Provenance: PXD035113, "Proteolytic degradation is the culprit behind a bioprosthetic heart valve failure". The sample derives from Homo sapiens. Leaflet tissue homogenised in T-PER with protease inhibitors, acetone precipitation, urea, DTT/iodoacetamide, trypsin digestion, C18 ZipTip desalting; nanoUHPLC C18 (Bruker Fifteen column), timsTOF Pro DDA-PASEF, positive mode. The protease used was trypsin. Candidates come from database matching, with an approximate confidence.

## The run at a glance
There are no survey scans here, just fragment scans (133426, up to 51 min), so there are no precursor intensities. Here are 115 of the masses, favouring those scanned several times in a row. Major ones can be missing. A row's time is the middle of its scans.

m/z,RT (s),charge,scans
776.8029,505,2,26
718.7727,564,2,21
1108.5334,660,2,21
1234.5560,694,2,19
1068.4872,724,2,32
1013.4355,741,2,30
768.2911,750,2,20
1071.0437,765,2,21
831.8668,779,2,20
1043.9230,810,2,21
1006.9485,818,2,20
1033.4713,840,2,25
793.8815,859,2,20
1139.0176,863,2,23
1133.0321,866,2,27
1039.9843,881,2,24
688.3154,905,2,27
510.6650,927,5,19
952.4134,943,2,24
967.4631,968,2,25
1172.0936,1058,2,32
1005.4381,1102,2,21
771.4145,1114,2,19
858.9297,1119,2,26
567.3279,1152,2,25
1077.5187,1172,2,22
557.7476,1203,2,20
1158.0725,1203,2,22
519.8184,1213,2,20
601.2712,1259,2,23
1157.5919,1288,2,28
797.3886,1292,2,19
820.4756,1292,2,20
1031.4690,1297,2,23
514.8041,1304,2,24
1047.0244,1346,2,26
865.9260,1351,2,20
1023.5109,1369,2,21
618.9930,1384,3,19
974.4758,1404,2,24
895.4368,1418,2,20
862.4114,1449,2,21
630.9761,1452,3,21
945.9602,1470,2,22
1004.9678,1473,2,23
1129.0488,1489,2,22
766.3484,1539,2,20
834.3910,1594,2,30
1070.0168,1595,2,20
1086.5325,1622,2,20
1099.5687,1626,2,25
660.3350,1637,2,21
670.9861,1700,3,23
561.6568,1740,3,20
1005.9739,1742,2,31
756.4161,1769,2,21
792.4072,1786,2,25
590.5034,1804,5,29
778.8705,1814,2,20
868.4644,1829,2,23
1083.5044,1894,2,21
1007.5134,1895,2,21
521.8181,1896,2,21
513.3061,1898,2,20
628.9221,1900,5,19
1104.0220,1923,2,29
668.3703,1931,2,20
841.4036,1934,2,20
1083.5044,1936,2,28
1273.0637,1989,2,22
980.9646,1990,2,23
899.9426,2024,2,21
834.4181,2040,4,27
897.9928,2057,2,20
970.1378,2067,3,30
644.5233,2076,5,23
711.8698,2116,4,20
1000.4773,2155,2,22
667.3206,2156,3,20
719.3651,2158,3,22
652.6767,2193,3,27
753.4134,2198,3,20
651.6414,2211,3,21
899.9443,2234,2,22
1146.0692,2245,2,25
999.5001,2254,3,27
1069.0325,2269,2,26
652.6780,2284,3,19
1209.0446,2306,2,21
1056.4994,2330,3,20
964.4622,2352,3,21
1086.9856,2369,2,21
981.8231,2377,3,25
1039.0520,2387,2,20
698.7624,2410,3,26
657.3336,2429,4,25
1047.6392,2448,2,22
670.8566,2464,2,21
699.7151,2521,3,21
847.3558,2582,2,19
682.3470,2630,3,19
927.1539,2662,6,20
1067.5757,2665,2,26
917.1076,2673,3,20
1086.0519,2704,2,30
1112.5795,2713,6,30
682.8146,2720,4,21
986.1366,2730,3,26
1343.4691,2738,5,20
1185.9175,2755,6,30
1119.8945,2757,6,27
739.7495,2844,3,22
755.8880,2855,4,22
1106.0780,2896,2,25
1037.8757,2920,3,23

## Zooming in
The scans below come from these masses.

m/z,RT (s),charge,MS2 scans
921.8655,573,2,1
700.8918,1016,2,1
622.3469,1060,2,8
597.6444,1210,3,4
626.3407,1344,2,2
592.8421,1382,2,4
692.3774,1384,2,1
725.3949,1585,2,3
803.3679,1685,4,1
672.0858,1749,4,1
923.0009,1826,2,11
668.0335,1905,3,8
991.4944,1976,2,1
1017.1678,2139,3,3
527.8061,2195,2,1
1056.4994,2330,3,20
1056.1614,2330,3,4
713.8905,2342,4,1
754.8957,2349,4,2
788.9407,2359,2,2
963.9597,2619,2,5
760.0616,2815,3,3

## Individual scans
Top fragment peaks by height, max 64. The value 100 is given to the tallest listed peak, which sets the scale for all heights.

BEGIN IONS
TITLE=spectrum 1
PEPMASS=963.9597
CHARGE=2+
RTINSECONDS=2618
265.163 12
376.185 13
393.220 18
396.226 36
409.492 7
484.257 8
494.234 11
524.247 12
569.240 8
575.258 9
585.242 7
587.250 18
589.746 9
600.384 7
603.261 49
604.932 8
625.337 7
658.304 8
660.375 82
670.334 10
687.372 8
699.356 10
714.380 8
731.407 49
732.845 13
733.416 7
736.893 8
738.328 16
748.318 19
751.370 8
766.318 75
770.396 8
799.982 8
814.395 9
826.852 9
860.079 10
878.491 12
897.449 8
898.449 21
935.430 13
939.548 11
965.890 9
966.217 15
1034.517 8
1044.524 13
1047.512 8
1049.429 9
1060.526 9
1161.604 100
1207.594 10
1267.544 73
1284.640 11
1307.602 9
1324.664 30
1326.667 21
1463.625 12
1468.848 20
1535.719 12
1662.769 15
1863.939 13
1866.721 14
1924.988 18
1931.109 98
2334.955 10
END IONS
Matches:
#1 GGC[+57.0215]ASGLYPDAFAPVAQFV (prob. 0.90)
Explained peaks: 393.220 y3, 660.375 y6, 731.407 y7, 878.491 y8, 1161.604 y11, 1324.664 y12, 603.261 b7, 766.318 b8, 1049.429 b11, 1267.544 b13, 1662.769 b17, 376.185 y3-NH3, 714.380 y7-NH3, 1047.512 y10-NH3, 585.242 b7-H2O, 748.318 b8-H2O, 738.328 a8, 396.226 internal PVAQ

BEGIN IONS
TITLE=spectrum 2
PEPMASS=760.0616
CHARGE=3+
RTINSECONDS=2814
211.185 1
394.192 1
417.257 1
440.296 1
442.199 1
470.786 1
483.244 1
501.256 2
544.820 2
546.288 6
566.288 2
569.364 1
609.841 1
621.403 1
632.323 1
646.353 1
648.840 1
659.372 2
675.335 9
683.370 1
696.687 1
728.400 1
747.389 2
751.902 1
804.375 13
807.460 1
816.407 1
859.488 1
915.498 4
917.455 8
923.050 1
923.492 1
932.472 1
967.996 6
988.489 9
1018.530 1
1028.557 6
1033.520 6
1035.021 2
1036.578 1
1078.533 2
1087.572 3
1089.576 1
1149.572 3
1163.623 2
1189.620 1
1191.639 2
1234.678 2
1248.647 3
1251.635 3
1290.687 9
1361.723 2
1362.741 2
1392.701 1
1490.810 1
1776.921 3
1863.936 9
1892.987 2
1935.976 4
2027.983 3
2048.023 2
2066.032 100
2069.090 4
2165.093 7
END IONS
Matches:
#1 LVMASLYHIYVALEEEIER (prob. 0.99)
Explained peaks: 546.288 y4, 675.335 y5, 804.375 y6, 917.455 y7, 988.489 y8, 1087.572 y9, 1776.921 y14, 1863.936 y15, 932.472 y15(2+), 967.996 y16(2+), 2066.032 y17, 1033.520 y17(2+), 2165.093 y18, 1028.557 b9, 1191.639 b10, 1290.687 b11, 1361.723 b12, 2048.023 y17-H2O, 1163.623 a10

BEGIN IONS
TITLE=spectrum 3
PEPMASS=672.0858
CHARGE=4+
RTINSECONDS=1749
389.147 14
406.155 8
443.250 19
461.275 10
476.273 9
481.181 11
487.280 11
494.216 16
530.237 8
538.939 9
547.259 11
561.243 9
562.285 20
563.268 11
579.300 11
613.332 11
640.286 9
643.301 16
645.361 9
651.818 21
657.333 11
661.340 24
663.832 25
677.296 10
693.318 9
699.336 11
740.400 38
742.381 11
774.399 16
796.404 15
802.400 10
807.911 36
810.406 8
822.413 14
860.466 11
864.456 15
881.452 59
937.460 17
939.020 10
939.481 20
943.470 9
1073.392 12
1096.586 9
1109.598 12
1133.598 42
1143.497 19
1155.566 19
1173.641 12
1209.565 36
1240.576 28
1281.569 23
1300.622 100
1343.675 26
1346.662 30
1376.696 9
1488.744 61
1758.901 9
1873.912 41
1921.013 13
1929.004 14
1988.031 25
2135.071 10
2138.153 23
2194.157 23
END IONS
Matches:
#1 TYDNGFLFIHTDKPVYTPDQSVK (prob. 0.90)
Explained peaks: 461.275 y4, 774.399 y7, 937.460 y8, 1133.598 y10, 1376.696 y12, 807.911 y14(2+), 538.939 y14(3+), 864.456 y15(2+), 1988.031 y17, 1096.586 y19(2+)

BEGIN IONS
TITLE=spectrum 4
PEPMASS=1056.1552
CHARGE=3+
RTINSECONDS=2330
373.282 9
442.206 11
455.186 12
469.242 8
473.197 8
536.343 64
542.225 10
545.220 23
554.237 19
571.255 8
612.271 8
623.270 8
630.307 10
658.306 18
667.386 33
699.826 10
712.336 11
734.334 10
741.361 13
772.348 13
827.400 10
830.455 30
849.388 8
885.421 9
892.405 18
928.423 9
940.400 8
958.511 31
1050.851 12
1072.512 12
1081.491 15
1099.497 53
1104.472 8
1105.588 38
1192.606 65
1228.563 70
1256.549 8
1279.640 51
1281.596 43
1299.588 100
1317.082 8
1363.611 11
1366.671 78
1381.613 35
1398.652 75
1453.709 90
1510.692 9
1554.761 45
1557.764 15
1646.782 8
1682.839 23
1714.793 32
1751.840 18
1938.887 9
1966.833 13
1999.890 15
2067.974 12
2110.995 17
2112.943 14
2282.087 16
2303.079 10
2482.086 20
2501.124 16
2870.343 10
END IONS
Matches:
#1 NSVDELNNNVEAVSQ[-17.0265]TSSSSFQYM[+15.9949]YLLK (prob. 0.25)
#2 NSVDELNNNVEAVSQTSSSSFQ[-17.0265]YM[+15.9949]YLLK (prob. 0.15)
#3 something else (prob. 0.60)
The doubt is over which residue is modified.
Explained peaks (first sequence): 373.282 y3, 536.343 y4, 1938.887 y17, 2067.974 y18, 545.220 b5, 658.306 b6, 772.348 b7, 1099.497 b10, 1228.563 b11, 1299.588 b12, 1398.652 b13, 1081.491 b10-H2O, 1281.596 b12-H2O, 1381.613 b13-NH3, 630.307 a6, 442.206 internal NNNV

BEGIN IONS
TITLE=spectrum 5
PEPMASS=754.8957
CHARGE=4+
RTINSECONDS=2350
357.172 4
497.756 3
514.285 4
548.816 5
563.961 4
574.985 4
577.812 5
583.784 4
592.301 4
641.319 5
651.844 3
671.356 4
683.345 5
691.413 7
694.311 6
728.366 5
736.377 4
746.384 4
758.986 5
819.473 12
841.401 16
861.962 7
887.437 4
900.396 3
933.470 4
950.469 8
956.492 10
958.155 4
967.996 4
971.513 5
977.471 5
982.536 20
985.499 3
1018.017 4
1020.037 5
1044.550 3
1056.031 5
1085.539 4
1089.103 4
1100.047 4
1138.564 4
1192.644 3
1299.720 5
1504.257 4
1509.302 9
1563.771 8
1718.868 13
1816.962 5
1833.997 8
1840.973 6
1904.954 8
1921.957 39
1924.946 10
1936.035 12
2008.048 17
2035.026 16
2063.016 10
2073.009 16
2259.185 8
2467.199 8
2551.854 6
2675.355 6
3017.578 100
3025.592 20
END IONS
Matches:
#1 YRTDTGFLQTLGHNLFGIYQK[+57.0215]YPVK (prob. 0.35)
#2 something else (prob. 0.65)
Explained peaks: 691.413 y5, 819.473 y6, 982.536 y7, 1299.720 y10, 1833.997 y15, 694.311 b6, 592.301 b10(2+), 1921.957 b17, 641.319 b17(3+), 2035.026 b18, 1018.017 b18(2+), 1816.962 y15-NH3, 583.784 b10-NH3(2+), 1904.954 b17-NH3

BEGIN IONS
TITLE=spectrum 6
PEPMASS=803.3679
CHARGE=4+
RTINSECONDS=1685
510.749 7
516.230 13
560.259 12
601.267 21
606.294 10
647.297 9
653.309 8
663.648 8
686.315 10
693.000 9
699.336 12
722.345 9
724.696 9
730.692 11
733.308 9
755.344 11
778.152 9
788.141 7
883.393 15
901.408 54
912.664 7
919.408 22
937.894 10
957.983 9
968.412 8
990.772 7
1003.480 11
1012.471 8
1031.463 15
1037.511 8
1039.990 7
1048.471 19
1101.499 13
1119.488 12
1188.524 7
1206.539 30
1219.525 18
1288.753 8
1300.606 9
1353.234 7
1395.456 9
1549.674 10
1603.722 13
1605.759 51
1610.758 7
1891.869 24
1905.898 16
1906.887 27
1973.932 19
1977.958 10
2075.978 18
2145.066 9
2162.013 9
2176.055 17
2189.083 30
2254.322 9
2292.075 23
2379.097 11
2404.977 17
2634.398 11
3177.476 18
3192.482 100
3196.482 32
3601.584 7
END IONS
Matches:
#1 LKC[+57.0215]DEWSVNSVGKIEC[+57.0215]VSAETT[-18.0106]EDC[+57.0215]IAK (prob. 0.15)
#2 LKC[+57.0215]DEWSVNSVGKIEC[+57.0215]VSAET[-18.0106]TEDC[+57.0215]IAK (prob. 0.15)
#3 LKC[+57.0215]DEWSVNSVGKIEC[+57.0215]VSAETTE[-18.0106]DC[+57.0215]IAK (prob. 0.05)
#4 something else (prob. 0.65)
The doubt is over which residue is modified.
Explained peaks (first sequence): 606.294 y5, 1048.471 y9, 1119.488 y10, 560.259 y10(2+), 1206.539 y11, 653.309 y12(2+), 733.308 y13(2+), 1039.990 y19(2+), 2379.097 y22, 919.408 b7, 1219.525 b10, 1905.898 b16, 2292.075 b20, 901.408 y8-H2O, 516.230 y9-NH3(2+), 1101.499 y10-H2O, 1188.524 y11-H2O, 1973.932 y18-H2O, 1031.463 y19-NH3(2+), 601.267 b10-H2O(2+), 1300.606 b11-H2O, 1037.511 b18-H2O(2+), 1605.759 prec(2+), 1906.887 b16+i

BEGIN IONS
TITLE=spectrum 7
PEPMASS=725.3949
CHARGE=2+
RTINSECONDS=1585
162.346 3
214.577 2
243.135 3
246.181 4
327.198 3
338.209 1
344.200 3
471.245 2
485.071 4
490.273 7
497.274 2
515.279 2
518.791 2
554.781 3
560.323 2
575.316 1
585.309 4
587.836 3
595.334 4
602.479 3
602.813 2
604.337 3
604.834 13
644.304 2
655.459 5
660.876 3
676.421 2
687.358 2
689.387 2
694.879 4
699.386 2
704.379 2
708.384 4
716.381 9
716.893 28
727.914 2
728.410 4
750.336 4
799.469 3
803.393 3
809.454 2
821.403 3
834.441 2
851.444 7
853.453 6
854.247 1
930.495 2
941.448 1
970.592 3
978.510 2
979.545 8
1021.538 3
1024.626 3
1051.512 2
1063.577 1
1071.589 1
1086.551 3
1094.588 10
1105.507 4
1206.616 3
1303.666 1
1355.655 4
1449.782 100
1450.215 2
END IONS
Matches:
#1 EILDKFTEEVVK (prob. 0.99)
Explained peaks: 246.181 y2, 704.379 y6, 851.444 y7, 979.545 y8, 490.273 y8(2+), 1094.588 y9, 604.337 y10(2+), 660.876 y11(2+), 243.135 b2, 471.245 b4, 602.813 b10(2+), 1303.666 b11, 687.358 y6-NH3, 834.441 y7-NH3, 595.334 y10-H2O(2+), 338.209 b3-H2O, 728.410 b6-H2O, 716.381 prec-H2O(2+), 716.893 prec-NH3(2+), 1449.782 prec

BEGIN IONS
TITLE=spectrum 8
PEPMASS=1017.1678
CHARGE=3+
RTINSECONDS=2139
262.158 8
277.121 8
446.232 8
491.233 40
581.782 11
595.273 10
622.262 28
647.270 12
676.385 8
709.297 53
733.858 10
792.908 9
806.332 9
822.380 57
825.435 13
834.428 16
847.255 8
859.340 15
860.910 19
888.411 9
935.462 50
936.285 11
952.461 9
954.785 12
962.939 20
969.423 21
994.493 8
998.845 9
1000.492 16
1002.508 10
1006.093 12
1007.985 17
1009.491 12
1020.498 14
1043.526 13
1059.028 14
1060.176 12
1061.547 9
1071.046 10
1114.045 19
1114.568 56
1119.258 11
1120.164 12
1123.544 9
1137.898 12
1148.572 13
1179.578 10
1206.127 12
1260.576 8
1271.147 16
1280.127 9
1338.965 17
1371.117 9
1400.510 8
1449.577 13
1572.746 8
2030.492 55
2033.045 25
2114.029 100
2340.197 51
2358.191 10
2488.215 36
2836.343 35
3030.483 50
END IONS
Matches:
#1 VLYDAEISQ[+0.9840]IHQSVTDTNVILSMDNSR (prob. 0.60)
#2 VLYDAEISQIHQ[+0.9840]SVTDTNVILSMDNSR (prob. 0.20)
#3 something else (prob. 0.20)
The doubt is over which residue is modified.
Explained peaks (first sequence): 622.262 y5, 709.297 y6, 822.380 y7, 935.462 y8, 1148.572 y10, 1123.544 y20(2+), 2488.215 y22, 1020.498 b9, 792.908 b14(2+), 1114.568 b20(2+), 1280.127 b23(2+), 834.428 b15-H2O(2+), 1271.147 b23-H2O(2+)

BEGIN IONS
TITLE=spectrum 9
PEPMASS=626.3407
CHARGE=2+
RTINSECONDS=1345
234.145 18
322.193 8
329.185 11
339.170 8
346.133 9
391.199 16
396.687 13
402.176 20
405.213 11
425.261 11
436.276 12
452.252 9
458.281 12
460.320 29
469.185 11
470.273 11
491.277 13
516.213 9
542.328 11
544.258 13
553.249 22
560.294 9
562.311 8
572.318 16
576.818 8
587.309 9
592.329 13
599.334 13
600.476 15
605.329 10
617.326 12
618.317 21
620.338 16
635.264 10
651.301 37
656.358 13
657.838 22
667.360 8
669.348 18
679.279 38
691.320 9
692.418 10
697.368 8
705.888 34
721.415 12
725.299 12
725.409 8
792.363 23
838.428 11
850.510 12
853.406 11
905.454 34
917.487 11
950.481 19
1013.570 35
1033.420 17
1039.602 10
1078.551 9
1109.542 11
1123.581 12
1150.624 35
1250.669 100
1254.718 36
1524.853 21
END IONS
Matches:
#1 THYNYLILSK (prob. 0.99)
Explained peaks: 234.145 y2, 460.320 y4, 850.510 y7, 1013.570 y8, 1150.624 y9, 402.176 b3, 516.213 b4, 679.279 b5, 792.363 b6, 396.687 b6(2+), 905.454 b7, 617.326 prec-H2O(2+), 391.199 internal NYL

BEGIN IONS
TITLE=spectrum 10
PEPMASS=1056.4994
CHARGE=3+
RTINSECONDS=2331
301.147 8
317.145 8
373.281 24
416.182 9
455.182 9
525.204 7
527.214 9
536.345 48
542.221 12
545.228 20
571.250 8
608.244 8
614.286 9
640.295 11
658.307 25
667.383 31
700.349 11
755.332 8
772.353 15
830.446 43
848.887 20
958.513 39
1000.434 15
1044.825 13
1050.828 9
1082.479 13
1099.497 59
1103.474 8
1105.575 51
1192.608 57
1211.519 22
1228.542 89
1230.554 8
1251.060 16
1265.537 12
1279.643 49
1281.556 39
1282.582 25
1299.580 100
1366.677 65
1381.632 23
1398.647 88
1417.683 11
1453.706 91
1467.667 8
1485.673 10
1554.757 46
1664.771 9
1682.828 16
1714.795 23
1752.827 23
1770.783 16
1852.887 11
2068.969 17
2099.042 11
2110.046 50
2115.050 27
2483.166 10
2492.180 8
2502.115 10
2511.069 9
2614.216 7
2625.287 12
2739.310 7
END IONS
Matches:
#1 NSVDELNNNVEAVSQTSSSSFQYMYLLK (prob. 0.99)
Explained peaks: 373.281 y3, 536.345 y4, 667.383 y5, 830.446 y6, 958.513 y7, 1105.575 y8, 1192.608 y9, 1279.643 y10, 1366.677 y11, 1453.706 y12, 1554.757 y13, 1682.828 y14, 2068.969 y18, 301.147 b3, 416.182 b4, 545.228 b5, 658.307 b6, 772.353 b7, 1000.434 b9, 1099.497 b10, 1228.542 b11, 1299.580 b12, 1398.647 b13, 1485.673 b14, 1714.795 b16, 1664.771 y14-H2O, 1752.827 y15-NH3, 2492.180 y22-H2O, 527.214 b5-H2O, 640.295 b6-H2O, 755.332 b7-NH3, 1082.479 b10-NH3, 1211.519 b11-NH3, 1281.556 b12-H2O, 1381.632 b13-NH3, 1467.667 b14-H2O, 1050.828 prec-NH3(3+), 317.145 internal SQT

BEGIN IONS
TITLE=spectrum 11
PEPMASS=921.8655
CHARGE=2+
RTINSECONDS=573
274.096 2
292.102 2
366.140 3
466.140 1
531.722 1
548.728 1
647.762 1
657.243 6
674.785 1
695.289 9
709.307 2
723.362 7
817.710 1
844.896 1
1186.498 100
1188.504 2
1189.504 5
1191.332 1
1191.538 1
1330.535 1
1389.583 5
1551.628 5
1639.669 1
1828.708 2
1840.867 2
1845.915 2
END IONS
Matches: none found

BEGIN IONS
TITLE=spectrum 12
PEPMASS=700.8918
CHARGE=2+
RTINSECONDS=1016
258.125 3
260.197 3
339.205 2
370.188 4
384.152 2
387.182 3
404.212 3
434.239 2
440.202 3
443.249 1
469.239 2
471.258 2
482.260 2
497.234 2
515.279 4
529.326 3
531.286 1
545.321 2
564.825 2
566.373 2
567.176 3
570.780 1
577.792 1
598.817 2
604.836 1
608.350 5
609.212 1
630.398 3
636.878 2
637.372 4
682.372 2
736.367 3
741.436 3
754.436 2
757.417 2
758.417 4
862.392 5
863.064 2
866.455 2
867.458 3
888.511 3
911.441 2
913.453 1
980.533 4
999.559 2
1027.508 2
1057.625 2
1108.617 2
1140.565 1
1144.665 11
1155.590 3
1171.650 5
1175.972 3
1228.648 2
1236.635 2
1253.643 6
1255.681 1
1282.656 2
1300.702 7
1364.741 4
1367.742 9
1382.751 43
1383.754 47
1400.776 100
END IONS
Matches:
#1 QGASGIKEIIQEK (prob. 0.90)
Explained peaks: 404.212 y3, 1057.625 y9, 529.326 y9(2+), 1144.665 y10, 608.350 y11(2+), 387.182 y3-NH3, 1255.681 y12-NH3, 384.152 b5-NH3, 497.234 b6-NH3, 867.458 b9-NH3, 434.239 b9-NH3(2+), 980.533 b10-NH3, 1108.617 b11-NH3, 1236.635 b12-H2O, 1400.776 prec

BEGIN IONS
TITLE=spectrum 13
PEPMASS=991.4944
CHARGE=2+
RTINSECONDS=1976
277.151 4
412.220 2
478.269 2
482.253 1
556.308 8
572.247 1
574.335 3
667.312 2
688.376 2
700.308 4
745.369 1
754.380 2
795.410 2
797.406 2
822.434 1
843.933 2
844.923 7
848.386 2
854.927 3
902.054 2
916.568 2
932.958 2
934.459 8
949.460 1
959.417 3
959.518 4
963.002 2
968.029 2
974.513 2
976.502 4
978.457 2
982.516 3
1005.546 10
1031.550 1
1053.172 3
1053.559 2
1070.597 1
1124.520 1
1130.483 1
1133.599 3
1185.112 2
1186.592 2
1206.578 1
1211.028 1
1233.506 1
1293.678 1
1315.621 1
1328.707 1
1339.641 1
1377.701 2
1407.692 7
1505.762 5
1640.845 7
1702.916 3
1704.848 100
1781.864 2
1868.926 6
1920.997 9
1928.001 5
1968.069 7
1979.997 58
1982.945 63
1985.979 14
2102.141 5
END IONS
Matches:
#1 IYPTVNC[+57.0215]QPLGM[+15.9949]ISLMK as its M+1 isotope (prob. 0.90)
Explained peaks: 478.269 y4, 795.410 y7, 1005.546 y9, 1133.599 y10, 1704.848 y15, 934.459 y16(2+), 277.151 b2, 1186.592 b10, 745.369 y13-NH3(2+), 1640.845 y15-CH4SO, 556.308 b5-H2O, 412.220 internal PTVN, 572.247 internal PTVNC[+57.0215], 700.308 internal PTVNC[+57.0215]Q

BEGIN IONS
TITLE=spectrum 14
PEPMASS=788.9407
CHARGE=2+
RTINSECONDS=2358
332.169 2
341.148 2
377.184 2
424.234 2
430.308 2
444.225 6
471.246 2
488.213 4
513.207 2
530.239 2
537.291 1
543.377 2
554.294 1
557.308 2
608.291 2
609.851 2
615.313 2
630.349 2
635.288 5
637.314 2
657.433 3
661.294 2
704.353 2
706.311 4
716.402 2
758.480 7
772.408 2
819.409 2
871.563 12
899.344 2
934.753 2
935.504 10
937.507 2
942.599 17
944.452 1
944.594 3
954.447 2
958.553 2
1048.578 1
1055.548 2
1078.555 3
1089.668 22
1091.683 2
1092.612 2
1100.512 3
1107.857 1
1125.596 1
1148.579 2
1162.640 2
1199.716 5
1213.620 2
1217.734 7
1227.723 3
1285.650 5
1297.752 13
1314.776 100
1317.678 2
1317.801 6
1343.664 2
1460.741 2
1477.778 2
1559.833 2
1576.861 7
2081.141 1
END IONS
Matches:
#1 FDPQFALTNIAVLK (prob. 0.99)
Explained peaks: 430.308 y4, 543.377 y5, 657.433 y6, 758.480 y7, 871.563 y8, 942.599 y9, 1089.668 y10, 1217.734 y11, 1314.776 y12, 488.213 b4, 635.288 b5, 706.311 b6, 819.409 b7, 1317.678 b12, 1199.716 y11-H2O, 1297.752 y12-NH3, 341.148 internal DPQ, 444.225 internal PQFA, 557.308 internal PQFAL

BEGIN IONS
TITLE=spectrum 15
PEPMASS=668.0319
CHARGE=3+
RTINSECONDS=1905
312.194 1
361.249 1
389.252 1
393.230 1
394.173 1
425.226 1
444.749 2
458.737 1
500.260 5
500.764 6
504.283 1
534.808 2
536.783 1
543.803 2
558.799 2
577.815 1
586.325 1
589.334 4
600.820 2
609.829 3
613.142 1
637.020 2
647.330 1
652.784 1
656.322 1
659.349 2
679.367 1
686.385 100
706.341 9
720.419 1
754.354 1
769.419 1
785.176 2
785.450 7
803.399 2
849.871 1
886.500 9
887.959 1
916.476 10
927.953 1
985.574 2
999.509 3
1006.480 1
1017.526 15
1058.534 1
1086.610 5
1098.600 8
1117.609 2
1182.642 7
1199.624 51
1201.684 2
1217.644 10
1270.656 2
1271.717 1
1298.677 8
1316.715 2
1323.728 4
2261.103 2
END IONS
Matches:
#1 KLFDSDPITVTVPVEVSR (prob. 0.99)
Explained peaks: 589.334 y5, 686.385 y6, 785.450 y7, 393.230 y7(2+), 886.500 y8, 985.574 y9, 1086.610 y10, 543.803 y10(2+), 389.252 b3, 504.283 b4, 706.341 b6, 803.399 b7, 916.476 b8, 458.737 b8(2+), 1017.526 b9, 558.799 b10(2+), 1217.644 b11, 1316.715 b12, 534.808 y10-H2O(2+), 999.509 b9-H2O, 500.260 b9-H2O(2+), 1098.600 b10-H2O, 1199.624 b11-H2O, 600.820 b11-NH3(2+), 1298.677 b12-H2O, 312.194 internal PIT

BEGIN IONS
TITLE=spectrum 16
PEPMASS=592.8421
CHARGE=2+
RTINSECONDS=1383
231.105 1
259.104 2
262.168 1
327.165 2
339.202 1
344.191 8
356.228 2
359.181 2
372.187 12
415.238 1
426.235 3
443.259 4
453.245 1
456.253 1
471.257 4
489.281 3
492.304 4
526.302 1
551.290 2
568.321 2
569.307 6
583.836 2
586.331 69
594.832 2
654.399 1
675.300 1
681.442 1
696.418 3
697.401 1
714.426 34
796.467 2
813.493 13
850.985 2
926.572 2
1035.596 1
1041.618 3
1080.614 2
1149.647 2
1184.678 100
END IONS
Matches:
#1 SGGGLVKPGGSLR (prob. 0.99)
Explained peaks: 489.281 y5, 586.331 y6, 714.426 y7, 813.493 y8, 926.572 y9, 492.304 y10(2+), 259.104 b4, 372.187 b5, 471.257 b6, 568.321 y6-H2O, 569.307 y6-NH3, 696.418 y7-H2O, 697.401 y7-NH3, 796.467 y8-NH3, 1080.614 y12-NH3, 453.245 b6-H2O, 344.191 a5, 443.259 a6, 583.836 prec-H2O(2+), 1184.678 prec

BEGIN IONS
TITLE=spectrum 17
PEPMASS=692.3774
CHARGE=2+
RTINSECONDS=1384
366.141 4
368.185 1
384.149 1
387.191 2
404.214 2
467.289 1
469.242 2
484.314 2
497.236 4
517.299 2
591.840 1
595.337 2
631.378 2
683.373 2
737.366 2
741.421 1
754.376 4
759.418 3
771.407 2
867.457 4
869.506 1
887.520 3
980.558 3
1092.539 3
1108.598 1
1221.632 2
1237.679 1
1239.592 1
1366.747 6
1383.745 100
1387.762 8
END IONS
Matches:
#1 [-17.0265]-QGASGIKEIIQEK (prob. 0.99)
Explained peaks: 404.214 y3, 517.299 y4, 759.418 y6, 887.520 y7, 384.149 b5, 497.236 b6, 754.376 b8, 867.457 b9, 1108.598 b11, 387.191 y3-NH3, 741.421 y6-H2O, 869.506 y7-H2O, 366.141 b5-H2O, 469.242 a6, 683.373 prec-H2O(2+), 1383.745 prec, 484.314 internal IKEI

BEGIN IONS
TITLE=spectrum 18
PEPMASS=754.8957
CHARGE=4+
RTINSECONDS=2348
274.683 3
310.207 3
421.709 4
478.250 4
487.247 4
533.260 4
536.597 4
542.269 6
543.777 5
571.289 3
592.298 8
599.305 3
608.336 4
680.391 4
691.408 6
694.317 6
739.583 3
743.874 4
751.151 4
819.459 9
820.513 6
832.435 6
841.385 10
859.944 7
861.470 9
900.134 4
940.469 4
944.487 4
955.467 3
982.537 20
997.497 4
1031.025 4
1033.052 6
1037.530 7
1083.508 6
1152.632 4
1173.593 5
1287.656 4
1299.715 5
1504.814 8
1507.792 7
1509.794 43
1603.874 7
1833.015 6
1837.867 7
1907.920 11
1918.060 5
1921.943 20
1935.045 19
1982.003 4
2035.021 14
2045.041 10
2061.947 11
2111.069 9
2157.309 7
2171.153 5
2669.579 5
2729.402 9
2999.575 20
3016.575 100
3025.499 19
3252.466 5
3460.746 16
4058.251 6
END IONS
Matches:
#1 YRTDTGFLQTLGHNLFGIYQK[+57.0215]YPVK (prob. 0.35)
#2 something else (prob. 0.65)
Explained peaks: 691.408 y5, 819.459 y6, 982.537 y7, 1152.632 y9, 1299.715 y10, 832.435 y13(2+), 1935.045 y16, 694.317 b6, 841.385 b7, 592.298 b10(2+), 1921.943 b17, 2035.021 b18, 1509.794 y12-NH3, 1918.060 y16-NH3, 533.260 b9-NH3(2+)

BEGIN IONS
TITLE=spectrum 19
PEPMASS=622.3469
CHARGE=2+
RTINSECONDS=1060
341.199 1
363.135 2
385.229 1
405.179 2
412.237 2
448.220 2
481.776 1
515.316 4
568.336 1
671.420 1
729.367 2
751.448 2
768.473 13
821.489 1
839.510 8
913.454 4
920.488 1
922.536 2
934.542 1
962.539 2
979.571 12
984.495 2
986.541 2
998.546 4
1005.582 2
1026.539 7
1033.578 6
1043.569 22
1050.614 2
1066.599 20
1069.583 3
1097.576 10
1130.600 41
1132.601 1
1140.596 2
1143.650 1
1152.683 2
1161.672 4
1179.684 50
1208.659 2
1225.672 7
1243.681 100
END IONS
Matches:
#1 ISGM[+15.9949]APRPSLAK (prob. 0.99)
Explained peaks: 515.316 y5, 671.420 y6, 768.473 y7, 839.510 y8, 986.541 y9, 1043.569 y10, 1130.600 y11, 405.179 b4, 729.367 b7, 913.454 b9, 1026.539 b10, 1097.576 b11, 751.448 y7-NH3, 821.489 y8-H2O, 979.571 y10-CH4SO, 1066.599 y11-CH4SO, 448.220 b9-H2O(2+), 962.539 b10-CH4SO, 1033.578 b11-CH4SO, 998.546 a10, 1069.583 a11, 1243.681 prec, 363.135 internal SGM[+15.9949]A

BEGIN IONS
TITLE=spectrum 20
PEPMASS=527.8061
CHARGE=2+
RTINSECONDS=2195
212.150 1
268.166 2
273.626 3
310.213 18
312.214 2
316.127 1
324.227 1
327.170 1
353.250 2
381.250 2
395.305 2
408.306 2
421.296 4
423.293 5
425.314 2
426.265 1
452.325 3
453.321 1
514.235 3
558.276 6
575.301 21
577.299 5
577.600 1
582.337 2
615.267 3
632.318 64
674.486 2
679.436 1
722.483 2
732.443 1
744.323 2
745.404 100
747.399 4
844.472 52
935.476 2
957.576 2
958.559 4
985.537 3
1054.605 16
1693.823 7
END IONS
Matches:
#1 PLVLGPTAMR (prob. 0.90)
Explained peaks: 575.301 y5, 632.318 y6, 745.404 y7, 844.472 y8, 310.213 b3, 423.293 b4, 558.276 y5-NH3, 395.305 a4, 1054.605 prec, 268.166 internal LGP

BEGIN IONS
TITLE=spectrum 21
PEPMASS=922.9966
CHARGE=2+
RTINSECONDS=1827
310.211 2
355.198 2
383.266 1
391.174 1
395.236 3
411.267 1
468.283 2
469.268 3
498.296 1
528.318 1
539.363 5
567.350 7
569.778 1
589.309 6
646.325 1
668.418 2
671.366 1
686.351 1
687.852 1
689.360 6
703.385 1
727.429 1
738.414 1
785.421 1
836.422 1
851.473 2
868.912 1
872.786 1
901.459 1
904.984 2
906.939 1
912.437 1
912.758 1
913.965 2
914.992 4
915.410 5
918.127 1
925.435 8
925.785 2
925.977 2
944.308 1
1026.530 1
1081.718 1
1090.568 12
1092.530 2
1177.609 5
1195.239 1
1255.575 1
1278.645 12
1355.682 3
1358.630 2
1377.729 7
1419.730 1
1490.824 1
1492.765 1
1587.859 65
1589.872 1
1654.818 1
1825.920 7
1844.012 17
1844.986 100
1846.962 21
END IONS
Matches:
#1 SGIPIVTSPYQIH[+57.0215]FTK (prob. 0.70)
#2 something else (prob. 0.30)
Explained peaks: 395.236 y3, 589.309 y4, 1090.568 y8, 1177.609 y9, 1278.645 y10, 1377.729 y11, 689.360 y11(2+), 1490.824 y12, 1587.859 y13, 355.198 b4, 468.283 b5, 567.350 b6, 785.421 y13-H2O(2+), 1844.986 prec, 310.211 internal PIV, 498.296 internal PIVTS

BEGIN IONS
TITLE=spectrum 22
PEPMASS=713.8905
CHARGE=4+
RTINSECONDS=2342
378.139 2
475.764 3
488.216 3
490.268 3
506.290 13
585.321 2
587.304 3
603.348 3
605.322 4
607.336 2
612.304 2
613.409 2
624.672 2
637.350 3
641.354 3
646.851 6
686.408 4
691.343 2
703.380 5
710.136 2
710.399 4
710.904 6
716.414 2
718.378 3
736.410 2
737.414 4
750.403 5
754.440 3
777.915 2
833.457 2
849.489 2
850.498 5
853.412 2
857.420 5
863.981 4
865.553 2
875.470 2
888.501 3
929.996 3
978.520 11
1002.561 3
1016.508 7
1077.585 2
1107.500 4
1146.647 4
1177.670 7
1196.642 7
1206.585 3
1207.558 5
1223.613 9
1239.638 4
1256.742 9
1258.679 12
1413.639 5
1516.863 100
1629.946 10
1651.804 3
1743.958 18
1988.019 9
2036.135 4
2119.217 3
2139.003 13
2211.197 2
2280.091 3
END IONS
Matches:
#1 VFKDVFLEMNIPYSVVRGEQIQLK (prob. 0.90)
Explained peaks: 1256.742 y11, 710.399 y12(2+), 1516.863 y13, 506.290 y13(3+), 1629.946 y14, 1743.958 y15, 1239.638 y21(2+), 490.268 b4, 736.410 b6, 849.489 b7, 978.520 b8, 1223.613 b10, 612.304 b10(2+), 750.403 y13-NH3(2+), 863.981 y15-NH3(2+), 718.378 b6-H2O, 1206.585 b10-NH3, 488.216 internal LEMN, 710.904 y12(2+)+i

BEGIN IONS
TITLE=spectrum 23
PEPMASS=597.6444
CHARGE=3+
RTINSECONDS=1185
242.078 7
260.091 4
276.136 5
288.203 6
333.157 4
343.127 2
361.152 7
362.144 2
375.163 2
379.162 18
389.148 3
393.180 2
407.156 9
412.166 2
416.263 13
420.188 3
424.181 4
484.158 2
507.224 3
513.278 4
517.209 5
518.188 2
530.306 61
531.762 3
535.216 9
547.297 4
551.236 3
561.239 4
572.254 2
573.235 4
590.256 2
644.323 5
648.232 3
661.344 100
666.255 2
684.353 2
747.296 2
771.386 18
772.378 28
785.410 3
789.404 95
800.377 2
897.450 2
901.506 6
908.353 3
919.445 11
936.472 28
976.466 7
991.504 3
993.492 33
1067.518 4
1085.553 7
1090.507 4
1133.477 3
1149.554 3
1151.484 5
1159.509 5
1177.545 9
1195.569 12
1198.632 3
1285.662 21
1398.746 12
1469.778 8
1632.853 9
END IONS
Matches:
#1 SAYALSLGDKTHPQFR (prob. 0.90)
Explained peaks: 547.297 y4, 684.353 y5, 785.410 y6, 1085.553 y9, 1198.632 y10, 1285.662 y11, 1398.746 y12, 1469.778 y13, 1632.853 y14, 393.180 b4, 1067.518 y9-H2O, 375.163 b4-H2O

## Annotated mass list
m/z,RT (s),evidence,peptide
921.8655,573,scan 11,no label
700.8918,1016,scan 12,QGASGIKEIIQEK
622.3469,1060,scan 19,ISGM[+15.9949]APRPSLAK
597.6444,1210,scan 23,SAYALSLGDKTHPQFR
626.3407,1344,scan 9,THYNYLILSK
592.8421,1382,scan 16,SGGGLVKPGGSLR
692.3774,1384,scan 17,[-17.0265]-QGASGIKEIIQEK
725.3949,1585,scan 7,EILDKFTEEVVK
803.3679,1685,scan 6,LKC[+57.0215]DEWSVNSVGKIEC[+57.0215]VSAETT[-18.0106]EDC[+57.0215]IAK (only a guess)
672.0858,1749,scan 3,TYDNGFLFIHTDKPVYTPDQSVK
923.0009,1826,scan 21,SGIPIVTSPYQIH[+57.0215]FTK (uncertain)
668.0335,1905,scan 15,KLFDSDPITVTVPVEVSR
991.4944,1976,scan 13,IYPTVNC[+57.0215]QPLGM[+15.9949]ISLMK as its M+1 isotope
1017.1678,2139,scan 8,VLYDAEISQ[+0.9840]IHQSVTDTNVILSMDNSR (site uncertain)
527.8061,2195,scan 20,PLVLGPTAMR
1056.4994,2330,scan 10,NSVDELNNNVEAVSQTSSSSFQYMYLLK
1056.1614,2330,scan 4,NSVDELNNNVEAVSQ[-17.0265]TSSSSFQYM[+15.9949]YLLK (only a guess)
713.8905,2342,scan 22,VFKDVFLEMNIPYSVVRGEQIQLK
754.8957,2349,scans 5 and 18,YRTDTGFLQTLGHNLFGIYQK[+57.0215]YPVK (only a guess)
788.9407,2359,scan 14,FDPQFALTNIAVLK
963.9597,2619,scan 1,GGC[+57.0215]ASGLYPDAFAPVAQFV
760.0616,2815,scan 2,LVMASLYHIYVALEEEIER